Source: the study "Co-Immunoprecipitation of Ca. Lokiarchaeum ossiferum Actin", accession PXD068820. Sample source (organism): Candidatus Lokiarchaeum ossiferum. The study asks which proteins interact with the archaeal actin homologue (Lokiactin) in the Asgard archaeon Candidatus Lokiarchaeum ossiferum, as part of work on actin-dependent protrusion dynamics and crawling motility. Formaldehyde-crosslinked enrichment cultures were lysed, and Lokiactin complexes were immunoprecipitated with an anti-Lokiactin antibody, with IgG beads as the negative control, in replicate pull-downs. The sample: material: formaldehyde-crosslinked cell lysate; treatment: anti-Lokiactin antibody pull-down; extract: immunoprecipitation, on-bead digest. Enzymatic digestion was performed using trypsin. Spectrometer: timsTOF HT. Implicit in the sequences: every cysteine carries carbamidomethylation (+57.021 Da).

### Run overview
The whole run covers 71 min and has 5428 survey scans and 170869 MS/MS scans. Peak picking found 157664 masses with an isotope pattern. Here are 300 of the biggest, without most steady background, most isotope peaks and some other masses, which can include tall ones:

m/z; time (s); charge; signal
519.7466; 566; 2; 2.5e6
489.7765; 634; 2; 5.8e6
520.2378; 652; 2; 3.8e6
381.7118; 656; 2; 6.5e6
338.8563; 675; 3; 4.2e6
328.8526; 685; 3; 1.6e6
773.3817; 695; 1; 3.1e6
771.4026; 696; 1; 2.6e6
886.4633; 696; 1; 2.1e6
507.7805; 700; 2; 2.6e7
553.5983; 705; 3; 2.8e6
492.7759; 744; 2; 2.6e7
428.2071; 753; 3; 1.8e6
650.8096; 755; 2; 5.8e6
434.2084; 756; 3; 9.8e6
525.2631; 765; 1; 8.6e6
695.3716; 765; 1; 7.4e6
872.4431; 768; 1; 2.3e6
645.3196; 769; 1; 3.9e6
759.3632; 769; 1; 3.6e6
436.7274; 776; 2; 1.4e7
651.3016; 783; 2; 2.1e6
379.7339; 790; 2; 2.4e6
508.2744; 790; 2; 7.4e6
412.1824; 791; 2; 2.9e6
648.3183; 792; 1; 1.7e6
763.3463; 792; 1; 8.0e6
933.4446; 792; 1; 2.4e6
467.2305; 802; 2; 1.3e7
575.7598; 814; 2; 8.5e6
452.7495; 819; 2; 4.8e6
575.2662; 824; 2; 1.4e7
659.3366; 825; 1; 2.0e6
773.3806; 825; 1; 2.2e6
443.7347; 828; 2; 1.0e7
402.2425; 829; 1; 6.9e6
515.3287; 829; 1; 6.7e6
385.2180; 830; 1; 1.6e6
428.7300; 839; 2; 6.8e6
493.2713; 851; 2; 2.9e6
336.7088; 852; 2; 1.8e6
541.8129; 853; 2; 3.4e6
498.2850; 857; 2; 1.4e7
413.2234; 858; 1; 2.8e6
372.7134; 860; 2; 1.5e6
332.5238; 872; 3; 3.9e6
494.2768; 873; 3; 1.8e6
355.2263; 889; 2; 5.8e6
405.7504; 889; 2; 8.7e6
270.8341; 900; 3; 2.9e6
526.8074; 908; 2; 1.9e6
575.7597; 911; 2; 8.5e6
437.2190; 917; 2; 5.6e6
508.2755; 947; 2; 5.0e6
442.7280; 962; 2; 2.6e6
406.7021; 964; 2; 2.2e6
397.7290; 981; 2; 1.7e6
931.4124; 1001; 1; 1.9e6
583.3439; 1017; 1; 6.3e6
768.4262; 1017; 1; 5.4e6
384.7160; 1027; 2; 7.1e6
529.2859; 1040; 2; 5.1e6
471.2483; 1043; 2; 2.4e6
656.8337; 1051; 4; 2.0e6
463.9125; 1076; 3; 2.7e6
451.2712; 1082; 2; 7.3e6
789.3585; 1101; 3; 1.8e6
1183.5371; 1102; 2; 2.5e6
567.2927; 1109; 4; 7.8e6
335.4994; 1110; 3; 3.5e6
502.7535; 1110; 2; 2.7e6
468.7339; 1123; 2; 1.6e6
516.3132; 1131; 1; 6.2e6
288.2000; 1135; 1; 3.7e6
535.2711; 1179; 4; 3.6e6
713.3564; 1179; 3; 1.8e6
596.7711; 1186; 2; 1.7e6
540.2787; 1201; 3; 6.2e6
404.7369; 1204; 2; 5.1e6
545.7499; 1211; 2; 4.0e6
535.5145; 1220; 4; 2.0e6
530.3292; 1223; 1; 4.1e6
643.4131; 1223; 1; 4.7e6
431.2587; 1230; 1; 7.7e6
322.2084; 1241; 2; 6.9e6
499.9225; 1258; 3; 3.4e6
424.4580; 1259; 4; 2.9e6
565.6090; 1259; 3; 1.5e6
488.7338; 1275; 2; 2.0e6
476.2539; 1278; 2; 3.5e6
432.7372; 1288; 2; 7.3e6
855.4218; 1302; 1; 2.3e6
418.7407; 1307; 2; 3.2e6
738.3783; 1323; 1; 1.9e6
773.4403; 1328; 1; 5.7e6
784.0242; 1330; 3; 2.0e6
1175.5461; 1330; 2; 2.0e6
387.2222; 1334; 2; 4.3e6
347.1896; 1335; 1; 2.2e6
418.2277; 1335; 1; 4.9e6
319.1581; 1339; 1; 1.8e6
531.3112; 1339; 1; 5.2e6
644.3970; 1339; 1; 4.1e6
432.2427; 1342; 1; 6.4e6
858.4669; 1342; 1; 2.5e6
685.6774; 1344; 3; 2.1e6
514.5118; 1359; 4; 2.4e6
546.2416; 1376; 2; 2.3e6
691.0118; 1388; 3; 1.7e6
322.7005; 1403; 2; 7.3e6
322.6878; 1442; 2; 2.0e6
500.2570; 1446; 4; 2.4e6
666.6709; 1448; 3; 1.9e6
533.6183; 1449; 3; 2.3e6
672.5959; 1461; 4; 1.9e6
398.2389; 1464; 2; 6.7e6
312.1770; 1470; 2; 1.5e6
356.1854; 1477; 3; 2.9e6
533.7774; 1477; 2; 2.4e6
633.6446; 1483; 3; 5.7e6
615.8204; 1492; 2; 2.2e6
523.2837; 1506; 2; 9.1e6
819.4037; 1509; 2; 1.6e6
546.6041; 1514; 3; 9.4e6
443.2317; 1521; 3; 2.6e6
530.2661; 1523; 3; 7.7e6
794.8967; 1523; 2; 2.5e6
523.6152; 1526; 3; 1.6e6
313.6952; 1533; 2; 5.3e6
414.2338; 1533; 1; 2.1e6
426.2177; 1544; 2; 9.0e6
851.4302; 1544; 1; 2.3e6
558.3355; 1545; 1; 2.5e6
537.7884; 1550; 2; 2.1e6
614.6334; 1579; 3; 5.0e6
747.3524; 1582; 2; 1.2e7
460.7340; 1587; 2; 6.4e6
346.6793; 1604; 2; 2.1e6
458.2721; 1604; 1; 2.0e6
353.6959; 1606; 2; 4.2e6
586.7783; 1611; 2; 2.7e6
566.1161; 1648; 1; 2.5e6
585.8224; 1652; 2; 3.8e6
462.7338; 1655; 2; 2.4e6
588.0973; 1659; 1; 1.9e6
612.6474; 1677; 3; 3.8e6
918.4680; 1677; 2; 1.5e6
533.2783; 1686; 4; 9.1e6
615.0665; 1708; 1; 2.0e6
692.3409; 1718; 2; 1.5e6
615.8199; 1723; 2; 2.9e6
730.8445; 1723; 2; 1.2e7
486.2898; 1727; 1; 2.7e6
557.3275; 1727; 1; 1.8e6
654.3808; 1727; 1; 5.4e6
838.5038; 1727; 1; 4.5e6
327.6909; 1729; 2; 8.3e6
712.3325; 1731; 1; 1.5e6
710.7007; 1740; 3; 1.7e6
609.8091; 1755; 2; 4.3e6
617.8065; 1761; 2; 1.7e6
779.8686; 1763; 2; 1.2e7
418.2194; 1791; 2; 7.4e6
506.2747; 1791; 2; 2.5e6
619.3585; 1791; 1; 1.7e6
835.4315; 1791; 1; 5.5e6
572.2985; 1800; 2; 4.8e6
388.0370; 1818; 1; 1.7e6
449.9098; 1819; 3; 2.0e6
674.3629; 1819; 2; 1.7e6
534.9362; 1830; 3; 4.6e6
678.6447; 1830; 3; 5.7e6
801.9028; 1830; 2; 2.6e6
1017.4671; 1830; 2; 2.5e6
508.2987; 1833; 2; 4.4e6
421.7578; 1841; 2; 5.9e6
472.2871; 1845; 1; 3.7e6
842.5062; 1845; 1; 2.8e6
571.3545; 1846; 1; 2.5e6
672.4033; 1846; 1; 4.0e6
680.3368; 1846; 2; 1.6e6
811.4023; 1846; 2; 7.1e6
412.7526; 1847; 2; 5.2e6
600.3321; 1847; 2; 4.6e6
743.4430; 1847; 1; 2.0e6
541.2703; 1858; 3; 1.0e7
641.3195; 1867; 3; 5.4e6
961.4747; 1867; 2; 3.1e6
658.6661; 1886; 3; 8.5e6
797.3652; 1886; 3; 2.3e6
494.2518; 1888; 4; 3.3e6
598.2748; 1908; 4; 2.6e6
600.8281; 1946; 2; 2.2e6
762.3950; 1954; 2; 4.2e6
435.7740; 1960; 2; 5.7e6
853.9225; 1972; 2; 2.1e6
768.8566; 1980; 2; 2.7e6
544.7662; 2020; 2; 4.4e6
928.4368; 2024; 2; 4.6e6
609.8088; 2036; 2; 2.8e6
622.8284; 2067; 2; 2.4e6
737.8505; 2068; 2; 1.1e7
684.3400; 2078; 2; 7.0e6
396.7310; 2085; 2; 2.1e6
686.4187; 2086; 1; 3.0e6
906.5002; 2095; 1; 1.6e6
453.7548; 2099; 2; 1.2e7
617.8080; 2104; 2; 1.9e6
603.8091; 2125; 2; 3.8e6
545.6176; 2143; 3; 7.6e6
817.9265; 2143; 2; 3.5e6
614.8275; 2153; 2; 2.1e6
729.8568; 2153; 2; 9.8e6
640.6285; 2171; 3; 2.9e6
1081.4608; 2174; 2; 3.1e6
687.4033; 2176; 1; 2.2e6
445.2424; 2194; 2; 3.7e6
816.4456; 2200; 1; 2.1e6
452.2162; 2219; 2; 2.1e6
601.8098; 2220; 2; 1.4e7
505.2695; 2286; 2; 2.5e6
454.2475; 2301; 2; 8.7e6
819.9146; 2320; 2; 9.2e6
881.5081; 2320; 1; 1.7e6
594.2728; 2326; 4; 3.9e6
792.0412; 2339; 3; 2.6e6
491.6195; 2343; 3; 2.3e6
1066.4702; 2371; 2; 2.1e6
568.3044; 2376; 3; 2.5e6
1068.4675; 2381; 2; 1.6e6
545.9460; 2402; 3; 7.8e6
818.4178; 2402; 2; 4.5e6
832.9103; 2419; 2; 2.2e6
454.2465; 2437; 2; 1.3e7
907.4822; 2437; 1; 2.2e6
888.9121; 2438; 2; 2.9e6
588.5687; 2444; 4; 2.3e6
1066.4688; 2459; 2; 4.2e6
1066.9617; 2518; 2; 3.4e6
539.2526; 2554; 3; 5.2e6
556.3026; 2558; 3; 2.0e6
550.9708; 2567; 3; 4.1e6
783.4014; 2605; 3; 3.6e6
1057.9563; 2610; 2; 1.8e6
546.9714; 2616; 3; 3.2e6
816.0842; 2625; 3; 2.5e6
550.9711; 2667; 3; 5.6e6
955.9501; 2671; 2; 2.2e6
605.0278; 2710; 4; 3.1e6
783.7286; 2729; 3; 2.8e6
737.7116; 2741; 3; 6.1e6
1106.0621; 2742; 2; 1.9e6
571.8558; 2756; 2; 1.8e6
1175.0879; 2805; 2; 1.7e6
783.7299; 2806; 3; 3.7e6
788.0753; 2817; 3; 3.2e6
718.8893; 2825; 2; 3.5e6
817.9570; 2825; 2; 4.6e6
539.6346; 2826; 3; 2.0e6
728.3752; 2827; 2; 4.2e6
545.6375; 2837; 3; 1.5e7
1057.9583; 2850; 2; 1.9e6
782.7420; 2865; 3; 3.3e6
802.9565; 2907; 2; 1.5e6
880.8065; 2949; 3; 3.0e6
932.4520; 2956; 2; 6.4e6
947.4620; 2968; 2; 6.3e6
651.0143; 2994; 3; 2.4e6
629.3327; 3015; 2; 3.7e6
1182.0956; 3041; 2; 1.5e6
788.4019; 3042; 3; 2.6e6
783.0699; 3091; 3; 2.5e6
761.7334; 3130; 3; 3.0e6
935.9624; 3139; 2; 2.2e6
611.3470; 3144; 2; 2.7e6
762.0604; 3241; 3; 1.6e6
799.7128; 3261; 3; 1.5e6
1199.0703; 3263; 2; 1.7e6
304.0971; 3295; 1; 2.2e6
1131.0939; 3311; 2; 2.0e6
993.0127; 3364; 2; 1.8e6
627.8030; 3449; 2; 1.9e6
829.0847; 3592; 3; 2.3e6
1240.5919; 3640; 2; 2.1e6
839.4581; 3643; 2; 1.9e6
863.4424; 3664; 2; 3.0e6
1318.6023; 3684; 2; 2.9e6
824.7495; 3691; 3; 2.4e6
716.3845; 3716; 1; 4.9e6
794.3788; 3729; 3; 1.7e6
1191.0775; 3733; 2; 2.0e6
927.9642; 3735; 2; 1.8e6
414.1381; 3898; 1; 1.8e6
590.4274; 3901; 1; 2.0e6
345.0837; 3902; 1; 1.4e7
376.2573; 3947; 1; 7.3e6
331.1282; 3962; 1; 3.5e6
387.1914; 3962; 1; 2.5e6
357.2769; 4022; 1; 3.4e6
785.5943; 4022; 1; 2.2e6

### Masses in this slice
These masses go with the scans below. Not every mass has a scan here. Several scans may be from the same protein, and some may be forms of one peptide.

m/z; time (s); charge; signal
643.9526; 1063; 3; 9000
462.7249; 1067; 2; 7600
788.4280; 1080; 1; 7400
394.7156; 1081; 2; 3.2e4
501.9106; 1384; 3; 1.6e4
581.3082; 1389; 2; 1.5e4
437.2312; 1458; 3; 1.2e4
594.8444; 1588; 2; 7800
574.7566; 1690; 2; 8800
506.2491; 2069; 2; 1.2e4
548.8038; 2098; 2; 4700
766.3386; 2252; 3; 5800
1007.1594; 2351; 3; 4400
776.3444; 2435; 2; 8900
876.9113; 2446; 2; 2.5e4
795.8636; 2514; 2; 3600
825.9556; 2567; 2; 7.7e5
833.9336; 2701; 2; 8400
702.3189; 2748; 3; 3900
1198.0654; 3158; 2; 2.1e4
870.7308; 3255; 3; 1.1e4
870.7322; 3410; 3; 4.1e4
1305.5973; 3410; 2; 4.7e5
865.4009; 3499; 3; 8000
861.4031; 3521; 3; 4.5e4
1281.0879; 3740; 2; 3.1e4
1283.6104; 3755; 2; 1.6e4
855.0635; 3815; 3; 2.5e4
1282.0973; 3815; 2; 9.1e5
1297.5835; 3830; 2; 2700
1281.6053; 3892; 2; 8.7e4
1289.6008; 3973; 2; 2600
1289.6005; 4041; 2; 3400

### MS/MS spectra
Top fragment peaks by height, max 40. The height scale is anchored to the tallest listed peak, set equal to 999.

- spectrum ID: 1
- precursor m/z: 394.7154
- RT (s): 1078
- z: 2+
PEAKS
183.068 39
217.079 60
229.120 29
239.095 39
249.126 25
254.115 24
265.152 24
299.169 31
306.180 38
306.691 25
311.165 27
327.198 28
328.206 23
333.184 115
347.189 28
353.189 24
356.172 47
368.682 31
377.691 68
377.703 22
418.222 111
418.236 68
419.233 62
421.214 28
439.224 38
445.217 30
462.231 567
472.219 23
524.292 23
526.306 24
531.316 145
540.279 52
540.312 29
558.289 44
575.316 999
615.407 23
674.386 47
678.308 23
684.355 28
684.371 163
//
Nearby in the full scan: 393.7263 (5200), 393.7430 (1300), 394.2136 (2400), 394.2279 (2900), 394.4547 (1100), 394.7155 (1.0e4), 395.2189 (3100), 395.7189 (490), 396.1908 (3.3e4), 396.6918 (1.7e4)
Putative peptide: NVIESAR (prob. 0.95)
Protein: Transcription regulator TrmB N-terminal domain-containing protein (NEF87_001274, A0ABY6HQY6)
Peak assignments:
- 327.198: b3
- 333.184: y3
- 439.224: b4-17
- 462.231: y4
- 558.289: y5-17
- 575.316: y5
- 674.386: y6

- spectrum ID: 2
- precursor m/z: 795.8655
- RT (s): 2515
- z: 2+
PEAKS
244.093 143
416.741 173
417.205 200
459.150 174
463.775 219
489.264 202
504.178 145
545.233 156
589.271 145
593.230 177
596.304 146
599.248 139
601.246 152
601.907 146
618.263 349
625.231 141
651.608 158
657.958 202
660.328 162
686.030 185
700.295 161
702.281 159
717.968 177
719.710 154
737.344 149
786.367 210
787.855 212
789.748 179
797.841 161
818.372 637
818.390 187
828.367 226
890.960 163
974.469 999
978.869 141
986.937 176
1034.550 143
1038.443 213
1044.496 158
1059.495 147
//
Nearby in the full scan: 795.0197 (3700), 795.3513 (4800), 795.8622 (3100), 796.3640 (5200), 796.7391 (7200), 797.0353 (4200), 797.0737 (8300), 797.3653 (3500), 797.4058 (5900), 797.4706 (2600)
Putative peptide: EMENLGVEEAWQR (prob. 0.90)
Protein: Methionine aminopeptidase 1, mitochondrial (NEF87_004617, A0ABY6HXT1)
Peak assignments:
- 489.264: y3
- 504.178: b4
- 599.248: b5-18
- 818.372: y6
- 974.469: y8

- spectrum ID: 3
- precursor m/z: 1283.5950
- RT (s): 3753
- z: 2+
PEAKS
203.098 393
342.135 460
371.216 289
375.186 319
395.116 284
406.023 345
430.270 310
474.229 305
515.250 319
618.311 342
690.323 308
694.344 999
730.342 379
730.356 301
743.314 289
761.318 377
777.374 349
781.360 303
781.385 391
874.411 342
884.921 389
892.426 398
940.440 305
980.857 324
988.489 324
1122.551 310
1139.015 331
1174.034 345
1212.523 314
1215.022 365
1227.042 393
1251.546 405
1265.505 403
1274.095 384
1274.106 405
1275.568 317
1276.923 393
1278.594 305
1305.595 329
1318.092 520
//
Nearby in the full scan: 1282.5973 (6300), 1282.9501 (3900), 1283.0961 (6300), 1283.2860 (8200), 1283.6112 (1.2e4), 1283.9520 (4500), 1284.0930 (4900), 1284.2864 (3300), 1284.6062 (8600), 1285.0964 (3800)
Putative peptide: unidentified

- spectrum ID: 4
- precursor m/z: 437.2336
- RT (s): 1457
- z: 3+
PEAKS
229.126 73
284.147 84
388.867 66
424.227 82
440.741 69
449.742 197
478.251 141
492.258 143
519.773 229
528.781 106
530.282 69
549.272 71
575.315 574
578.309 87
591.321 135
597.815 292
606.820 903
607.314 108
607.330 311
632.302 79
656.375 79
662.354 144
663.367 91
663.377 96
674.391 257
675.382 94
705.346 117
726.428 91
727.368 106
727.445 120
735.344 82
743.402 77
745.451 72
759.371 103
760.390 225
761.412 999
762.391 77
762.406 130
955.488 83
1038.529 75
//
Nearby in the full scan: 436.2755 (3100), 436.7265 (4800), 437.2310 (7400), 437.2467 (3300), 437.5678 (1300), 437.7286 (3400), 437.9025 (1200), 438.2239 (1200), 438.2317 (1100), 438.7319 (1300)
Putative peptide: PGVTGHSVDTIAR (prob. 0.99)
Protein: Methionine aminopeptidase 1, mitochondrial (NEF87_004617, A0ABY6HXT1)
Peak assignments:
- 229.126: y2-17
- 440.741: y8-18^2
- 449.742: y8^2
- 478.251: y9^2
- 519.773: y10-18^2
- 528.781: y10^2
- 549.272: b6
- 575.315: y5
- 578.309: y11^2
- 597.815: y12-18^2
- 606.820: y12^2
- 656.375: y6-18
- 674.391: y6
- 743.402: y7-18
- 761.412: y7
- 955.488: y9
- 1038.529: y10-18

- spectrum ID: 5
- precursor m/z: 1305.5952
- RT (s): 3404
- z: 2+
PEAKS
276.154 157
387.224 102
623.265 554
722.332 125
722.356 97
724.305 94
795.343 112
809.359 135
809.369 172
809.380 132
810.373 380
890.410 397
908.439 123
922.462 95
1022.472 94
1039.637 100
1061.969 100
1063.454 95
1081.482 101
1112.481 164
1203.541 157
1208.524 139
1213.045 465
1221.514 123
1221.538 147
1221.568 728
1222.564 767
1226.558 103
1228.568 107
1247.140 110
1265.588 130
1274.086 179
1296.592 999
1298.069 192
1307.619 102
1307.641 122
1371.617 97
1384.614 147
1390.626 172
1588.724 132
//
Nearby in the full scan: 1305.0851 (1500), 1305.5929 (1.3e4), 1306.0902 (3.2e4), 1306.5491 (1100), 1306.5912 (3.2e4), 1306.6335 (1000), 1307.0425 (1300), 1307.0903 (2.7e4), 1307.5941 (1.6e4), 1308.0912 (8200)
Putative peptide: SVSLTCM[Oxidation]INGFYPSDISVEW[Dioxidation]EK (prob. 0.85); else another sequence or form (prob. 0.15)
Peak assignments:
- 276.154: y2
- 387.224: b4
- 623.265: y4
- 722.332: y5
- 795.343: b7
- 809.369: y6
- 890.410: b8-18
- 908.439: b8
- 922.462: y7
- 1022.472: b9
- 1061.969: y17^2
- 1112.481: y18^2
- 1203.541: y10-18
- 1208.524: b11-18
- 1221.568: y10
- 1222.564: y10 isotope
- 1226.558: b11
- 1296.592: precursor-18^2
- 1371.617: b12-18
- 1384.614: y11
- 1588.724: y13

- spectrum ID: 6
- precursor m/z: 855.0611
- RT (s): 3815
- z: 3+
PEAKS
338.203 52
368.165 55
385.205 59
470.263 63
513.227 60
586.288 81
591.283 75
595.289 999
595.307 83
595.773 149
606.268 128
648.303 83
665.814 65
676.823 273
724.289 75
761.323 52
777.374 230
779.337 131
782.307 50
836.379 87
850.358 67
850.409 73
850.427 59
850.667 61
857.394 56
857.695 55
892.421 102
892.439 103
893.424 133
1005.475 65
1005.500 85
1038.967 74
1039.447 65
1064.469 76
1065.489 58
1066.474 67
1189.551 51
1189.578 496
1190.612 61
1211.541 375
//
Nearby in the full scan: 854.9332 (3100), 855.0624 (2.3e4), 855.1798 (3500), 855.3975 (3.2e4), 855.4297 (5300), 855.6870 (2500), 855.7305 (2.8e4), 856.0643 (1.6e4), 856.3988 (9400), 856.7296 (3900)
Putative peptide: SVSLTCMIN[Deamidated]GFYPSDISVEWEK (prob. 0.85); else another sequence or form (prob. 0.15)
Peak assignments:
- 470.263: b5-18
- 586.288: y10-18^2
- 591.283: y4
- 595.289: y10^2
- 648.303: b6
- 676.823: y11^2
- 761.323: b7-18
- 777.374: y6
- 779.337: b7
- 836.379: y14^2
- 892.421: b8
- 1005.500: y8
- 1064.469: b10
- 1189.578: y10
- 1211.541: b11

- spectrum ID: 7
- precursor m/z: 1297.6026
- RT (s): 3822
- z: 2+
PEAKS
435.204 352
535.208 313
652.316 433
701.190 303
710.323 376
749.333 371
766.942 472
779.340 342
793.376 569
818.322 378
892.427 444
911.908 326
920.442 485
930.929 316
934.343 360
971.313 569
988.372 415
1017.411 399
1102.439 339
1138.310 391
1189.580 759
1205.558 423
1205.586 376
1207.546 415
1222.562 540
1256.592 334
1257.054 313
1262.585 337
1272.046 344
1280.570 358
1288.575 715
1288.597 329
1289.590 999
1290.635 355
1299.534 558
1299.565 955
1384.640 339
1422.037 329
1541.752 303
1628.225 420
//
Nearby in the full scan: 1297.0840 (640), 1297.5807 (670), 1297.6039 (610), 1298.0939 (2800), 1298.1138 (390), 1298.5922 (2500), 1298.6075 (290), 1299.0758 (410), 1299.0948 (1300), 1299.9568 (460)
Putative peptide: not identified

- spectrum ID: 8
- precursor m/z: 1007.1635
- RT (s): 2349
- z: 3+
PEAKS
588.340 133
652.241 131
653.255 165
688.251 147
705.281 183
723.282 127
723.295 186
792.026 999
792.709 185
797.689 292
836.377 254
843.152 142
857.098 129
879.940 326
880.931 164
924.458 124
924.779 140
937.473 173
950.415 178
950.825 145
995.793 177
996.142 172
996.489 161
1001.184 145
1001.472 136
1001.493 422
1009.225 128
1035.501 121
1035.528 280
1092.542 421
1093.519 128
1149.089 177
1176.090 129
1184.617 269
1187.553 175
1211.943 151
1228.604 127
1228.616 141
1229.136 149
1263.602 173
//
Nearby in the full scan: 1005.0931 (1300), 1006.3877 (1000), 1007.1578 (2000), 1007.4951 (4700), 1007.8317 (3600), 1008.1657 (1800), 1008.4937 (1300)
Putative peptide: FTSDNSALNAQLTDTSAQHVTQTQALEK (prob. 0.60); else another sequence or form (prob. 0.40)
Protein: Transcription regulator TrmB N-terminal domain-containing protein (NEF87_001274, A0ABY6HQY6), if the peptide is right
Peak assignments:
- 588.340: y5
- 705.281: b7-18
- 723.295: b7
- 836.377: b8
- 924.458: y26^3
- 950.415: b9
- 1001.493: precursor-17^3
- 1035.528: y19^2
- 1092.542: y20^2
- 1093.519: b21-17^2
- 1149.089: y21^2
- 1176.090: y22-17^2
- 1184.617: y22^2

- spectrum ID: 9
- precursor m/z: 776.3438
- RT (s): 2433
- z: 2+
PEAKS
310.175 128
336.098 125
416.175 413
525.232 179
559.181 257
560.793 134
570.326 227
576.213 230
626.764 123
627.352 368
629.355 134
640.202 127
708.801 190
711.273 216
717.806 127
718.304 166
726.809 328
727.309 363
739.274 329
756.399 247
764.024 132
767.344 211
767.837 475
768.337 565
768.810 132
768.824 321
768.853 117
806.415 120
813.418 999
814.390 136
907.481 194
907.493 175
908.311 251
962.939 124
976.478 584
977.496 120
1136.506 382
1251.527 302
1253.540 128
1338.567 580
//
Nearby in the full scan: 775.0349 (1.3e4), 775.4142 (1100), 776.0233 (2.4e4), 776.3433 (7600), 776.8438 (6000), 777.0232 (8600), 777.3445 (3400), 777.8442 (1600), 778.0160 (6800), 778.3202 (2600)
Putative peptide: VNSDCYGEGFLYK (prob. 0.99)
Protein: Probable glycine cleavage system H protein (gcvH, A0ABY6HRU6)
Peak assignments:
- 310.175: y2
- 416.175: b4
- 559.181: b5-17
- 570.326: y4
- 576.213: b5
- 627.352: y5
- 711.273: a6
- 717.806: y12-18^2
- 718.304: y12-17^2
- 726.809: y12^2
- 727.309: y12^2 isotope
- 739.274: b6
- 756.399: y6
- 767.344: precursor-18^2
- 767.837: precursor-17^2
- 768.337: precursor-17^2 isotope
- 813.418: y7
- 908.311: b8-17
- 976.478: y8
- 1136.506: y9
- 1251.527: y10
- 1338.567: y11

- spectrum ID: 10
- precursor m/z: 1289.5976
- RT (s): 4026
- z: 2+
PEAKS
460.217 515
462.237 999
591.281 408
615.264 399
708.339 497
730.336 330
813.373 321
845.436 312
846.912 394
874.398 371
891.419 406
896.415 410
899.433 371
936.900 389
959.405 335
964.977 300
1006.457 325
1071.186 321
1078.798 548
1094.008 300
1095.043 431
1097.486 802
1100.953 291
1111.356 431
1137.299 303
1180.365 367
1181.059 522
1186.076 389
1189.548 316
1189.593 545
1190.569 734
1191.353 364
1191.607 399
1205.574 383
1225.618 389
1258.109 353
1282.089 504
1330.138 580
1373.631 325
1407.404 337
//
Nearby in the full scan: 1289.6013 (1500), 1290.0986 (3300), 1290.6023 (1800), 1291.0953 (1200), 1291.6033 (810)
Putative peptide: SVSLTCMINGFYP[Oxidation]SDISVEWEK (prob. 0.30); else another sequence or form (prob. 0.70)
Peak assignments:
- 462.237: y3
- 591.281: y4
- 891.419: y15-18^2
- 1205.574: y10
- 1373.631: b12

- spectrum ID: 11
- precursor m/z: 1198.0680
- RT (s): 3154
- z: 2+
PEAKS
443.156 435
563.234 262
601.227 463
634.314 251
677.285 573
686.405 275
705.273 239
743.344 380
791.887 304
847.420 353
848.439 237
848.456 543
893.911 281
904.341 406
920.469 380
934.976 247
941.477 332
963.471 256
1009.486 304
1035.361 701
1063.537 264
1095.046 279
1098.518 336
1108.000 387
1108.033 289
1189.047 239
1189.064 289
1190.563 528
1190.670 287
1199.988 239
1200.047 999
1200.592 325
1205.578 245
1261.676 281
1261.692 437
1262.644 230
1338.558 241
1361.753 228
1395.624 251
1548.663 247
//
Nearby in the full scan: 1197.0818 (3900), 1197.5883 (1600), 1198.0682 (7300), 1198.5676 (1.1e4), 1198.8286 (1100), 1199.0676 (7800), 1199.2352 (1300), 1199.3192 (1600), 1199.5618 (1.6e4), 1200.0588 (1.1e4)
Putative peptide: STGKPTLYNVSLVMSDTASTCY (prob. 0.40); else another sequence or form (prob. 0.60)
Peak assignments:
- 443.156: y3
- 601.227: y5
- 847.420: b16^2
- 848.456: b8
- 904.341: y8
- 1035.361: y9
- 1098.518: b21-18^2
- 1189.064: precursor-18^2
- 1261.676: b12

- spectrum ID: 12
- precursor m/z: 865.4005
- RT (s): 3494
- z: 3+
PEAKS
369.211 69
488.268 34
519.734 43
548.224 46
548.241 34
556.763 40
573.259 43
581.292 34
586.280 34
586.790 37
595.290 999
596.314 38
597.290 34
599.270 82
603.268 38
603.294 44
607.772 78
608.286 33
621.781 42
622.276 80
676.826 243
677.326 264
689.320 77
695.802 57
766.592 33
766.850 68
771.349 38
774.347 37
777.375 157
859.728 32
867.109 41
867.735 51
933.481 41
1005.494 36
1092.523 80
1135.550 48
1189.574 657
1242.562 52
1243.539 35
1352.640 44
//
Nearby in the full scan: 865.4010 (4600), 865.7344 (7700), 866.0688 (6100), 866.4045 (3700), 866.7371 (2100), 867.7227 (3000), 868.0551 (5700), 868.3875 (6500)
Putative peptide: SVSLTCM[Dioxidation]INGFYPSDISVEWEK (prob. 0.40); else another sequence or form (prob. 0.60)
Peak assignments:
- 369.211: b4-18
- 488.268: b5
- 573.259: y4-18
- 586.280: y10-18^2
- 595.290: y10^2
- 676.826: y11^2
- 677.326: y11^2 isotope
- 777.375: y6
- 859.728: precursor-17^3
- 1005.494: y8
- 1092.523: y9
- 1189.574: y10
- 1242.562: b11
- 1352.640: y11

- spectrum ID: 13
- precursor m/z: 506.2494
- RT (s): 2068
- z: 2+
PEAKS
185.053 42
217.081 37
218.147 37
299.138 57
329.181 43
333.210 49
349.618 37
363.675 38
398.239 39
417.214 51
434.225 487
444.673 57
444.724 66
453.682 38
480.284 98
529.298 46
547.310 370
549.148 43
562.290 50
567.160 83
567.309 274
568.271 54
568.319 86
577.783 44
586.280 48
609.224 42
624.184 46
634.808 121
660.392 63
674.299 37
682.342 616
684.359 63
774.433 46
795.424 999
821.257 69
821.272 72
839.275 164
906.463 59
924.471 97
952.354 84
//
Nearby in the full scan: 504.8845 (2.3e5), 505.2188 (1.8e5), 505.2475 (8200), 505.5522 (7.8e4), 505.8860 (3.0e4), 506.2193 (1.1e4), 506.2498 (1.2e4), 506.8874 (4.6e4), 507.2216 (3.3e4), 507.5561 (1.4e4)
Putative peptide: SELDSFVSK (prob. 0.99)
Protein: Transcription regulator TrmB N-terminal domain-containing protein (NEF87_001274, A0ABY6HQY6)
Peak assignments:
- 217.081: b2
- 333.210: y3
- 480.284: y4
- 567.309: y5
- 682.342: y6
- 795.424: y7
- 906.463: y8-18
- 924.471: y8

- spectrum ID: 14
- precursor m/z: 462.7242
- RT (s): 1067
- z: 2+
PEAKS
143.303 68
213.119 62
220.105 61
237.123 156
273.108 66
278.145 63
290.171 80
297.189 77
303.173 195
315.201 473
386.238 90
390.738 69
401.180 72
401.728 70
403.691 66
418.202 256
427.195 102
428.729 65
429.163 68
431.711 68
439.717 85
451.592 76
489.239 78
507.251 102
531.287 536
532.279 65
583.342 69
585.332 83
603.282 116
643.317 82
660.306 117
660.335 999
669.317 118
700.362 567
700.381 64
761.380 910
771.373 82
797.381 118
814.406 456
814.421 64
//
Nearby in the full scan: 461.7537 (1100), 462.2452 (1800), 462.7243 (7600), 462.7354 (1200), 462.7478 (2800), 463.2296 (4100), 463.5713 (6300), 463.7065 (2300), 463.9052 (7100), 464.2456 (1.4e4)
Putative peptide: YTEIQDR (prob. 0.95)
Protein: Transcription regulator TrmB N-terminal domain-containing protein (NEF87_001274, A0ABY6HQY6)
Peak assignments:
- 237.123: a2
- 401.180: y3-17
- 418.202: y3
- 489.239: b4-18
- 507.251: b4
- 531.287: y4
- 643.317: y5-17
- 660.335: y5
- 761.380: y6

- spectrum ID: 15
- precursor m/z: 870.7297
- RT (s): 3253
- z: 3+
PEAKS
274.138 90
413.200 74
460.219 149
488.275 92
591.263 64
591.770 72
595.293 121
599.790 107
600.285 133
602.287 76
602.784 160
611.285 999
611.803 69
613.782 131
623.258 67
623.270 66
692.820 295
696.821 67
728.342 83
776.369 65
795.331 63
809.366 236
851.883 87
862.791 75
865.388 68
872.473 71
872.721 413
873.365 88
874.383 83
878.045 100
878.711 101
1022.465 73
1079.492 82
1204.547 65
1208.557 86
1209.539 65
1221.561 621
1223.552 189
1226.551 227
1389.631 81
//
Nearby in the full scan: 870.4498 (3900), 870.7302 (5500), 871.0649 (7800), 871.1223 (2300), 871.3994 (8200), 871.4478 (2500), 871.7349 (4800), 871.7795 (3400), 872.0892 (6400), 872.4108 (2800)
Putative peptide: SVSLTCM[Oxidation]INGFYPSDISVEW[Dioxidation]EK (prob. 0.40); else another sequence or form (prob. 0.60)
Peak assignments:
- 274.138: b3
- 413.200: int PSDI
- 488.275: b5
- 602.287: y10-18^2
- 611.285: y10^2
- 623.270: y4
- 692.820: y11^2
- 795.331: b7
- 809.366: y6
- 851.883: y14^2
- 1022.465: b9
- 1079.492: b10
- 1204.547: y10-17
- 1208.557: b11-18
- 1209.539: b11-17
- 1221.561: y10
- 1226.551: b11
- 1389.631: b12

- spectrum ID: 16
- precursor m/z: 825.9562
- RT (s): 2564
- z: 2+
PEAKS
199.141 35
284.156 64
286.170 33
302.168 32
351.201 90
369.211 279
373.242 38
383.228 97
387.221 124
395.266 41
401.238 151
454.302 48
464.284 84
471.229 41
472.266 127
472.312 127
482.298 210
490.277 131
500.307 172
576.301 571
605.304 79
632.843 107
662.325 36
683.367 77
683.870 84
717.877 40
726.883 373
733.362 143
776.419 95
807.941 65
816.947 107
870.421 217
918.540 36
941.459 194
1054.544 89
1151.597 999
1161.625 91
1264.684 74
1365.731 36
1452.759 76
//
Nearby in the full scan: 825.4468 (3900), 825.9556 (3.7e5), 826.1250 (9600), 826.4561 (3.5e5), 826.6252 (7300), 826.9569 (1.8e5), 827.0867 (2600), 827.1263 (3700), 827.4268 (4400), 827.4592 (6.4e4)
Putative peptide: VVSTLPISHQDWLR (prob. 0.75); else another sequence or form (prob. 0.25)
Peak assignments:
- 199.141: b2
- 369.211: b4-18
- 387.221: b4
- 401.238: int VSTL
- 471.229: y7^2
- 472.312: a5
- 482.298: b5-18
- 500.307: b5
- 576.301: y9^2
- 632.843: y10^2
- 683.367: y11^2
- 683.870: y11^2 isotope
- 717.877: y12-18^2
- 726.883: y12^2
- 776.419: y13^2
- 816.947: precursor-18^2
- 941.459: y7
- 1054.544: y8
- 1151.597: y9
- 1264.684: y10
- 1365.731: y11
- 1452.759: y12

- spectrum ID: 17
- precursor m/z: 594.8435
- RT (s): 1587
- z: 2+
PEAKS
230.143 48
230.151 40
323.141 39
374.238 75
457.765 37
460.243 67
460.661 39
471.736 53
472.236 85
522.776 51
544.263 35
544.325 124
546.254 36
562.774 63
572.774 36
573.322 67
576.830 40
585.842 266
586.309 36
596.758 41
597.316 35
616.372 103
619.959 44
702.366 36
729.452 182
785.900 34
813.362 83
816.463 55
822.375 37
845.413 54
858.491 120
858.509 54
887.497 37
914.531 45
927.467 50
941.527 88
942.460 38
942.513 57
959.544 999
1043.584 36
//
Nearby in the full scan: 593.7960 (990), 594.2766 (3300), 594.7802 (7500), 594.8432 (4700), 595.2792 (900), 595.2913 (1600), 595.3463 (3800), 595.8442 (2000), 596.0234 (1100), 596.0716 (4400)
Putative peptide: TKTEIELVQK (prob. 0.99)
Protein: Methionine aminopeptidase 1, mitochondrial (NEF87_004617, A0ABY6HXT1)
Peak assignments:
- 230.151: b2
- 374.238: y3
- 457.765: b8^2
- 460.243: b4
- 544.325: y9^2
- 573.322: b5
- 585.842: precursor-18^2
- 616.372: y5
- 702.366: b6
- 729.452: y6
- 858.491: y7
- 914.531: b8
- 941.527: y8-18
- 942.513: y8-17
- 959.544: y8

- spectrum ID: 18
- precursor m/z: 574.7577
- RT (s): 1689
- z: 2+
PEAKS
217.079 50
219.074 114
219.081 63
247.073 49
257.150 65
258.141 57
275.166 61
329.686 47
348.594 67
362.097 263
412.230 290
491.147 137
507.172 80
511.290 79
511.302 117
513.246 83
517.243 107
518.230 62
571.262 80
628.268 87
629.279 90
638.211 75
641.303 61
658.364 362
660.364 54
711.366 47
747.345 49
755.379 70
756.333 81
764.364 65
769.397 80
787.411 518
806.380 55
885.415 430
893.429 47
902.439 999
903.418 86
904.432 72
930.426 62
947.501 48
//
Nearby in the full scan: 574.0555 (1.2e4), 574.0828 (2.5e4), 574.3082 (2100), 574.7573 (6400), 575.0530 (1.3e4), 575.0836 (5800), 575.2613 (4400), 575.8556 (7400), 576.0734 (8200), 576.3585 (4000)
Putative peptide: DMDEFVHQK (prob. 0.99)
Protein: Transcription regulator TrmB N-terminal domain-containing protein (NEF87_001274, A0ABY6HQY6)
Peak assignments:
- 219.081: a2
- 247.073: b2
- 258.141: y2-17
- 275.166: y2
- 329.686: y5^2
- 362.097: b3
- 412.230: y3
- 491.147: b4
- 511.302: y4
- 513.246: int EFVH
- 517.243: y8^2
- 638.211: b5
- 658.364: y5
- 769.397: y6-18
- 787.411: y6
- 885.415: y7-17
- 902.439: y7

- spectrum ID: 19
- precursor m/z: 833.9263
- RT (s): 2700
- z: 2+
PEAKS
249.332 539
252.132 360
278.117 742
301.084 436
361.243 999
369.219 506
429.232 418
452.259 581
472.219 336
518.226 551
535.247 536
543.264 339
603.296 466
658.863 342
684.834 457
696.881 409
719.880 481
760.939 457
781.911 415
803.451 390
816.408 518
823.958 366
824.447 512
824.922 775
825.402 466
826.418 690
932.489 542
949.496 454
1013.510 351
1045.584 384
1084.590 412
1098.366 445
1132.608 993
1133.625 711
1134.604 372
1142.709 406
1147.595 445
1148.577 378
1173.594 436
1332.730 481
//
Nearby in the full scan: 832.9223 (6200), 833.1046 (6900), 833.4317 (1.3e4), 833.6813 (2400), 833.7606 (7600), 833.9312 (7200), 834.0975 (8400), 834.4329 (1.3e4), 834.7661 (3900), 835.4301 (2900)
Putative peptide: NYGTVSLEEDVVITK (prob. 0.99)
Protein: Methionine aminopeptidase 1, mitochondrial (NEF87_004617, A0ABY6HXT1)
Peak assignments:
- 278.117: b2
- 361.243: y3
- 429.232: int VSLE
- 518.226: b5-17
- 535.247: b5
- 803.451: y7
- 824.922: precursor-18^2
- 825.402: precursor-17^2
- 932.489: y8
- 1045.584: y9
- 1132.608: y10
- 1332.730: y12

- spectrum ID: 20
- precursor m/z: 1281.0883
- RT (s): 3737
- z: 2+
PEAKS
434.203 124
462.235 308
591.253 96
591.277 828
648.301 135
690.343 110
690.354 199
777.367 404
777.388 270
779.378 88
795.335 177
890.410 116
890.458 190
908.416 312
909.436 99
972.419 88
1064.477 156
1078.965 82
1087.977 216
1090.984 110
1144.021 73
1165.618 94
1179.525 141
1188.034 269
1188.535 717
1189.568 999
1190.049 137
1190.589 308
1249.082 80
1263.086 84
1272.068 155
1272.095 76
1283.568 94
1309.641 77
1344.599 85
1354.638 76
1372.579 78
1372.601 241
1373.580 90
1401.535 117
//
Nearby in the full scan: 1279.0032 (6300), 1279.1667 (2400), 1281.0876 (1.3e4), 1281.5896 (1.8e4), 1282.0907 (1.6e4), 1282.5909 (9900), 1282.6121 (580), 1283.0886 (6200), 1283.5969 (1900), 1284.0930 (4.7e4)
Against scan 6, the neutral mass is about 2.00 Da lighter. Shared peaks include that scan's b6, y4, y6 and y10.
Putative peptide: SVSLTCM[Oxidation]IN[Ammonia-loss]GFYPSDISVEWEK (prob. 0.70); else another sequence or form (prob. 0.30)
Peak assignments:
- 462.235: y3
- 591.277: y4
- 648.301: b6
- 690.343: y5
- 777.388: y6
- 795.335: b7
- 890.410: b8-18
- 890.458: y7
- 908.416: b8
- 1078.965: y18-18^2
- 1087.977: y18^2
- 1179.525: y20-17^2
- 1188.034: y20^2
- 1188.535: y20^2 isotope
- 1189.568: y10
- 1249.082: precursor-64^2
- 1272.068: precursor-18^2
- 1344.599: a12
- 1372.601: b12

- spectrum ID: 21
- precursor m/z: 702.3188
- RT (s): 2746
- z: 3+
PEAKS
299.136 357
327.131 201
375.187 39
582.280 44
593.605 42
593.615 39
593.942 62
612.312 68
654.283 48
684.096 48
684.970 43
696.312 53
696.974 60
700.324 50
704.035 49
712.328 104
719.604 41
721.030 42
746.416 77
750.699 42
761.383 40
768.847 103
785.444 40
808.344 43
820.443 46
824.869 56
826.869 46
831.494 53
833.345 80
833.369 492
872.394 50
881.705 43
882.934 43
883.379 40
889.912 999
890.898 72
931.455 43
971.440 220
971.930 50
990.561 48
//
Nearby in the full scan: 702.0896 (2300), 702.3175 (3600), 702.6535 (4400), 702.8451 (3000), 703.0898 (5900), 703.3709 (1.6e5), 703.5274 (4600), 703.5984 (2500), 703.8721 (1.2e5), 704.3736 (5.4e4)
Putative peptide: YYIENFDTYFHHNVDK (prob. 0.90)
Protein: S-adenosylmethionine synthase (NEF87_002542, A0ABY6HTQ9)
Peak assignments:
- 299.136: a2
- 327.131: b2
- 375.187: y6^2
- 593.605: y14^3
- 593.942: y14^3 isotope
- 612.312: y5
- 696.312: precursor-18^3
- 768.847: y12^2
- 833.369: y13^2
- 889.912: y14^2
- 971.440: y15^2

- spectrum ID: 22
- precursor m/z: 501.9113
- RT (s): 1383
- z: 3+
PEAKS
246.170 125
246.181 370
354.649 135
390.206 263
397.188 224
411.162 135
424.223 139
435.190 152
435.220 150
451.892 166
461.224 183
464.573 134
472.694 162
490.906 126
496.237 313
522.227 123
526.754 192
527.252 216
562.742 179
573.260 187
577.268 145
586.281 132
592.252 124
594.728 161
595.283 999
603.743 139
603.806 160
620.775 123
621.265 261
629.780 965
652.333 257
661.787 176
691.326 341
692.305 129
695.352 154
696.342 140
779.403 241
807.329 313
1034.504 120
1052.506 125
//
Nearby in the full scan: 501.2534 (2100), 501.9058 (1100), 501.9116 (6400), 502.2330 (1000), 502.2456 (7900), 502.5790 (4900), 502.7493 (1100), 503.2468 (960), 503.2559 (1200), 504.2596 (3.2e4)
Putative peptide: NSLHSADFDRDVK (prob. 0.90)
Protein: Transcription regulator TrmB N-terminal domain-containing protein (NEF87_001274, A0ABY6HQY6)
Peak assignments:
- 246.181: y2
- 354.649: b7-17^2
- 390.206: y6^2
- 411.162: int HSAD
- 496.237: precursor-17^3
- 522.227: b5-17
- 526.754: y9^2
- 527.252: y9^2 isotope
- 586.281: y10-18^2
- 595.283: y10^2
- 620.775: b11-18^2
- 621.265: b11-17^2
- 629.780: b11^2
- 695.352: y12^2
- 779.403: y6
- 1034.504: y9-18
- 1052.506: y9

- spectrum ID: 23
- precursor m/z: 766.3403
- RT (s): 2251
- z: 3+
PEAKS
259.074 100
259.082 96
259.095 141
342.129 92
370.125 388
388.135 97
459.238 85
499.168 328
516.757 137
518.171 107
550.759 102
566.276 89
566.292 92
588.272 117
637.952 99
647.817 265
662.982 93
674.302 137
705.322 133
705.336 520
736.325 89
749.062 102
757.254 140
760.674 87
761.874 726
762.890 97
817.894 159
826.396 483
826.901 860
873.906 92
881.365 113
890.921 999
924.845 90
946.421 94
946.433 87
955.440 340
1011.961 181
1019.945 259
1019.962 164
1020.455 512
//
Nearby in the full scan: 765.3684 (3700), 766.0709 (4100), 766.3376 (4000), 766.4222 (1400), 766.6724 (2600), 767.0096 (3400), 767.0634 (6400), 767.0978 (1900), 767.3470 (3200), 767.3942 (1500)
Putative peptide: EEEEEELDYVDEREEGLGK (prob. 0.99)
Protein: Uncharacterized protein (NEF87_003782, A0ABY6HYV5)
Peak assignments:
- 259.095: b2
- 370.125: b3-18
- 388.135: b3
- 459.238: y8^2
- 499.168: b4-18
- 516.757: y9^2
- 566.292: y10^2
- 647.817: y11^2
- 705.336: y12^2
- 757.254: b6-18
- 760.674: precursor-17^3
- 761.874: y13^2
- 817.894: y14-17^2
- 826.396: y14^2
- 826.901: y14^2 isotope
- 890.921: y15^2
- 946.433: y16-18^2
- 955.440: y16^2
- 1019.962: y17^2

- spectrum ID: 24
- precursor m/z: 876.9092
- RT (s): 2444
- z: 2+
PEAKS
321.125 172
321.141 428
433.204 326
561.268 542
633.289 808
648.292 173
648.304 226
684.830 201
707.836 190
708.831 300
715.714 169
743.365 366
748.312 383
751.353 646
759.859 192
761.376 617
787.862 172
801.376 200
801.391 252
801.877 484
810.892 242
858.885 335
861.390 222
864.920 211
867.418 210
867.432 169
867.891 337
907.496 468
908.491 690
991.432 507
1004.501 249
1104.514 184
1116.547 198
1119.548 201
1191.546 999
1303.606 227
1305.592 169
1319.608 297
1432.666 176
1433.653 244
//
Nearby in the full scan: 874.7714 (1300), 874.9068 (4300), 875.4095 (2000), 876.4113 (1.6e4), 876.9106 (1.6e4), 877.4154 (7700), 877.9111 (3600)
Putative peptide: none found

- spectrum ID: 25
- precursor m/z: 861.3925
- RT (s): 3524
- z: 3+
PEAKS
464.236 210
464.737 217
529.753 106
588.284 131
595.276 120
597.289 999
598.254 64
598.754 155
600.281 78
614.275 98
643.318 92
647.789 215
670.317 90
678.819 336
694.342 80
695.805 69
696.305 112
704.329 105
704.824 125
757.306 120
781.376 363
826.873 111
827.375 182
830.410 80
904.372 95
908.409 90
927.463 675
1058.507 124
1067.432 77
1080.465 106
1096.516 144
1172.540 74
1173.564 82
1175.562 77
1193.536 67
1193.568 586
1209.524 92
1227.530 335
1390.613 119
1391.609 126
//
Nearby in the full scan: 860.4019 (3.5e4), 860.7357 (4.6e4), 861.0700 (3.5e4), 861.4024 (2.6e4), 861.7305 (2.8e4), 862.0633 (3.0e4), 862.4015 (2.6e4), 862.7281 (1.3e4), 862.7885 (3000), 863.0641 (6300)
Putative peptide: SVSLTCM[Oxidation]INGFYPSDISVEW[Trp->Kynurenin]EK (prob. 0.35); else another sequence or form (prob. 0.65)
Peak assignments:
- 588.284: y10-18^2
- 595.276: y4
- 597.289: y10^2
- 678.819: y11^2
- 694.342: y5
- 781.376: y6
- 1096.516: y9
- 1175.562: y10-18
- 1193.568: y10
- 1209.524: b11-17

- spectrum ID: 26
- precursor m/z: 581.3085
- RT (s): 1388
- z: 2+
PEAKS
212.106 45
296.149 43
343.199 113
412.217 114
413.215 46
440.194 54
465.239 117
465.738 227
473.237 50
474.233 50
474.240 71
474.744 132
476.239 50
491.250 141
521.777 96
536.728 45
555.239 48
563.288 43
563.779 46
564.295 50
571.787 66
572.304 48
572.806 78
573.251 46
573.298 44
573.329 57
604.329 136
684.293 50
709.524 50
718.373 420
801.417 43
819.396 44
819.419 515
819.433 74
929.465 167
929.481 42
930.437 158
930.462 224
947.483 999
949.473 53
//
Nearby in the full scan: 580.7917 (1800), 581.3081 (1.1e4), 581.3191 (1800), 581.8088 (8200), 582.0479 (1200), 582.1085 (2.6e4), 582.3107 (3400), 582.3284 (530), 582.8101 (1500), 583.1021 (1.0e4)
Putative peptide: TIQTNIQDTK (prob. 0.99)
Protein: Transcription regulator TrmB N-terminal domain-containing protein (NEF87_001274, A0ABY6HQY6)
Peak assignments:
- 343.199: b3
- 465.239: y8-18^2
- 465.738: y8-17^2
- 473.237: y4-18
- 474.240: y8^2
- 491.250: y4
- 521.777: y9-18^2
- 572.304: precursor-18^2
- 572.806: precursor-17^2
- 604.329: y5
- 718.373: y6
- 801.417: y7-18
- 819.419: y7
- 929.465: y8-18
- 930.462: y8-17
- 947.483: y8

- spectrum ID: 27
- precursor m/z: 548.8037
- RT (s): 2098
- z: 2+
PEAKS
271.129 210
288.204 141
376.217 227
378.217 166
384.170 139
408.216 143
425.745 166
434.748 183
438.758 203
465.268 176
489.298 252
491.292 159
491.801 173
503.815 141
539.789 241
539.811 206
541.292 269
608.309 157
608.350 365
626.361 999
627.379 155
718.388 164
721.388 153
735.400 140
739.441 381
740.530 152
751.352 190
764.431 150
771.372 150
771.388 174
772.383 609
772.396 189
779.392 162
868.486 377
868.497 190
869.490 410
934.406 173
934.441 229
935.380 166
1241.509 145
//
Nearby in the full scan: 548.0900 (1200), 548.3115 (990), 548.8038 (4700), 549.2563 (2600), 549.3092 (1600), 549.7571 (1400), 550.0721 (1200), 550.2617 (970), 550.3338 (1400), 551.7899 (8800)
Putative peptide: DLELHLQTK (prob. 0.99)
Protein: Transcription regulator TrmB N-terminal domain-containing protein (NEF87_001274, A0ABY6HQY6)
Peak assignments:
- 376.217: y3
- 425.745: y7-18^2
- 434.748: y7^2
- 489.298: y4
- 491.292: y8^2
- 539.789: precursor-18^2
- 608.309: b5
- 608.350: y5-18
- 626.361: y5
- 721.388: b6
- 739.441: y6
- 868.486: y7
- 869.490: y7 isotope

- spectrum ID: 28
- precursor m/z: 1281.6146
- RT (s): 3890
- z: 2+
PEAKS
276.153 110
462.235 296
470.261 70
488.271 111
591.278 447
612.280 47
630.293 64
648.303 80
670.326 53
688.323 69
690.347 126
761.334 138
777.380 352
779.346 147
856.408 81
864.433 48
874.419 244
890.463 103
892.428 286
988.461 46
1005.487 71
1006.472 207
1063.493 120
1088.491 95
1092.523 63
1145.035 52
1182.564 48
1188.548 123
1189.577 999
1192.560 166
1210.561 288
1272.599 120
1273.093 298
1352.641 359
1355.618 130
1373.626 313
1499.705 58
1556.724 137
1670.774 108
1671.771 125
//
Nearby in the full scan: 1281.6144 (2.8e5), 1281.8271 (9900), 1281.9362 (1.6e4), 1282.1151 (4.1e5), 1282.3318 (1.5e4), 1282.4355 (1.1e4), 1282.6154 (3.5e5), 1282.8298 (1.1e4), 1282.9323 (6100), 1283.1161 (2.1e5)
Against scan 6, the neutral mass is about 0.95 Da lighter. Shared peaks include that scan's b6, b7, b8, y4, y6, y8 and y10.
Putative peptide: SVSLTCMINGFYPSDISVEWEK (prob. 0.90)
Peak assignments:
- 276.153: y2
- 462.235: y3
- 470.261: b5-18
- 488.271: b5
- 591.278: y4
- 630.293: b6-18
- 648.303: b6
- 690.347: y5
- 761.334: b7-18
- 777.380: y6
- 779.346: b7
- 864.433: a8
- 874.419: b8-18
- 890.463: y7
- 892.428: b8
- 988.461: b9-18
- 1005.487: y8
- 1006.472: b9
- 1063.493: b10
- 1088.491: y18^2
- 1092.523: y9
- 1145.035: y19^2
- 1182.564: a11
- 1188.548: y20^2
- 1189.577: y10
- 1192.560: b11-18
- 1210.561: b11
- 1272.599: precursor-18^2
- 1273.093: precursor-17^2
- 1352.641: y11
- 1355.618: b12-18
- 1373.626: b12
- 1499.705: y12
- 1556.724: y13
- 1670.774: y14
- 1671.771: y14 isotope

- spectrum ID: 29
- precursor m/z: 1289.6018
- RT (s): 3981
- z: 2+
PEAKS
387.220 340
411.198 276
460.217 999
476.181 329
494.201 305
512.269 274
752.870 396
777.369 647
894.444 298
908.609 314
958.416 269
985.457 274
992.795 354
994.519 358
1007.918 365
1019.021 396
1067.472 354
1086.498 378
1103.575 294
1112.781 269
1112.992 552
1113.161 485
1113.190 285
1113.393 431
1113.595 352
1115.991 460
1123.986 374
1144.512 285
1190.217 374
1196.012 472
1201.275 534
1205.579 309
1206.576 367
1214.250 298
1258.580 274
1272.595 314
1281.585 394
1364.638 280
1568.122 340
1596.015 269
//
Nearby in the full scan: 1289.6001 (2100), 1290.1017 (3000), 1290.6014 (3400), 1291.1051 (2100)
Putative peptide: SVSLTCM[Oxidation]INGFYPSDISVEWEK (prob. 0.20); else SVSLTCMINGFYP[Oxidation]SDISVEWEK (prob. 0.10); else another sequence or form (prob. 0.70)
Peak assignments for the leading candidate:
- 387.220: b4
- 777.369: y6
- 1144.512: y19-17^2

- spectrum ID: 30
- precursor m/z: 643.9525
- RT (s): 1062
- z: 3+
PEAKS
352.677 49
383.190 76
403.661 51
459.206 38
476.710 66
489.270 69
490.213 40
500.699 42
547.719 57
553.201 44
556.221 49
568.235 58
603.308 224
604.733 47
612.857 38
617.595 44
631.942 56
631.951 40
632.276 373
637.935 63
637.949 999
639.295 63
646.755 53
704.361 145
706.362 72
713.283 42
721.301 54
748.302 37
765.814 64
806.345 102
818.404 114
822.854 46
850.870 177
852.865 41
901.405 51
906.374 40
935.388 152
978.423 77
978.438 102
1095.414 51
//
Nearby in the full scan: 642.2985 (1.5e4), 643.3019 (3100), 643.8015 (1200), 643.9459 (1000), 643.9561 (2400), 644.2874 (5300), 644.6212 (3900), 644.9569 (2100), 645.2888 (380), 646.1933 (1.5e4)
Putative peptide: QTGLGHNDECNTNVNEK (prob. 0.99)
Protein: Transcription regulator TrmB N-terminal domain-containing protein (NEF87_001274, A0ABY6HQY6)
Peak assignments:
- 352.677: y6^2
- 383.190: b4-17
- 476.710: b9^2
- 489.270: y4
- 547.719: b10-18^2
- 603.308: y5
- 604.733: b11-18^2
- 637.949: precursor-18^3
- 704.361: y6
- 721.301: b13^2
- 765.814: y13^2
- 806.345: b8-17
- 818.404: y7
- 850.870: y15^2
- 901.405: y16^2
- 935.388: b9-17
- 978.438: y8
- 1095.414: b10-17

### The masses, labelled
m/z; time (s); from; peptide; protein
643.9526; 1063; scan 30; QTGLGHNDECNTNVNEK; Transcription regulator TrmB N-terminal domain-containing protein (A0ABY6HQY6)
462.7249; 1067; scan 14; YTEIQDR; Transcription regulator TrmB N-terminal domain-containing protein (A0ABY6HQY6)
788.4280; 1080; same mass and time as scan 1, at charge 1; NVIESAR; Transcription regulator TrmB N-terminal domain-containing protein (A0ABY6HQY6)
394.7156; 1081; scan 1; NVIESAR; Transcription regulator TrmB N-terminal domain-containing protein (A0ABY6HQY6)
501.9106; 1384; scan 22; NSLHSADFDRDVK; Transcription regulator TrmB N-terminal domain-containing protein (A0ABY6HQY6)
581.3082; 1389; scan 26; TIQTNIQDTK; Transcription regulator TrmB N-terminal domain-containing protein (A0ABY6HQY6)
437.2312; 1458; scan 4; PGVTGHSVDTIAR; Methionine aminopeptidase 1, mitochondrial (A0ABY6HXT1)
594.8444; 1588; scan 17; TKTEIELVQK; Methionine aminopeptidase 1, mitochondrial (A0ABY6HXT1)
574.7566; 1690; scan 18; DMDEFVHQK; Transcription regulator TrmB N-terminal domain-containing protein (A0ABY6HQY6)
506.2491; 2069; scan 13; SELDSFVSK; Transcription regulator TrmB N-terminal domain-containing protein (A0ABY6HQY6)
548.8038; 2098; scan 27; DLELHLQTK; Transcription regulator TrmB N-terminal domain-containing protein (A0ABY6HQY6)
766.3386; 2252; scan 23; EEEEEELDYVDEREEGLGK; Uncharacterized protein (A0ABY6HYV5)
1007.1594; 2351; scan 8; FTSDNSALNAQLTDTSAQHVTQTQALEK (uncertain); Transcription regulator TrmB N-terminal domain-containing protein (A0ABY6HQY6), if the peptide is right
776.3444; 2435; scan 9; VNSDCYGEGFLYK; gcvH
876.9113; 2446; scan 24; not assigned; -
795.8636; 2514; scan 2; EMENLGVEEAWQR; Methionine aminopeptidase 1, mitochondrial (A0ABY6HXT1)
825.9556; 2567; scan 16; VVSTLPISHQDWLR (uncertain); -
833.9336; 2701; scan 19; NYGTVSLEEDVVITK; Methionine aminopeptidase 1, mitochondrial (A0ABY6HXT1)
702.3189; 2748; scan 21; YYIENFDTYFHHNVDK; S-adenosylmethionine synthase (A0ABY6HTQ9)
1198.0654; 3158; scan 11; STGKPTLYNVSLVMSDTASTCY (only a guess); -
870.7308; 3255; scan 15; SVSLTCM[Oxidation]INGFYPSDISVEW[Dioxidation]EK (only a guess); -
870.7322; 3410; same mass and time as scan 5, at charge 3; SVSLTCM[Oxidation]INGFYPSDISVEW[Dioxidation]EK; -
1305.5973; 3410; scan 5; SVSLTCM[Oxidation]INGFYPSDISVEW[Dioxidation]EK; -
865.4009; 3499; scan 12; SVSLTCM[Dioxidation]INGFYPSDISVEWEK (only a guess); -
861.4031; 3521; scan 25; SVSLTCM[Oxidation]INGFYPSDISVEW[Trp->Kynurenin]EK (only a guess); -
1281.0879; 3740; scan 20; SVSLTCM[Oxidation]IN[Ammonia-loss]GFYPSDISVEWEK (uncertain); -
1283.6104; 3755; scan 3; not assigned; -
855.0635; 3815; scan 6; SVSLTCMIN[Deamidated]GFYPSDISVEWEK; -
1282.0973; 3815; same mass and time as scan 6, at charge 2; SVSLTCMIN[Deamidated]GFYPSDISVEWEK; -
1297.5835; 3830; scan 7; not assigned; -
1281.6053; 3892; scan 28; SVSLTCMINGFYPSDISVEWEK; -
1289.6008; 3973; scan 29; SVSLTCM[Oxidation]INGFYPSDISVEWEK (only a guess); -
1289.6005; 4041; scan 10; SVSLTCMINGFYP[Oxidation]SDISVEWEK (only a guess); -

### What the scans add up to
- Scans 1, 13, 14, 18, 22, 26, 27 and 30: 8 peptides of Transcription regulator TrmB N-terminal domain-containing protein (NEF87_001274, A0ABY6HQY6). These scans cover residues 147-153, 228-236, 503-509, 541-549, 626-642, 683-695, 740-748 and 858-867 of its 1050 residues. Scan 8 may belong here too.
- Scans 2, 4, 17 and 19: 4 peptides of Methionine aminopeptidase 1, mitochondrial (NEF87_004617, A0ABY6HXT1). These scans cover residues 193-202, 234-246, 328-340 and 401-415 of its 431 residues.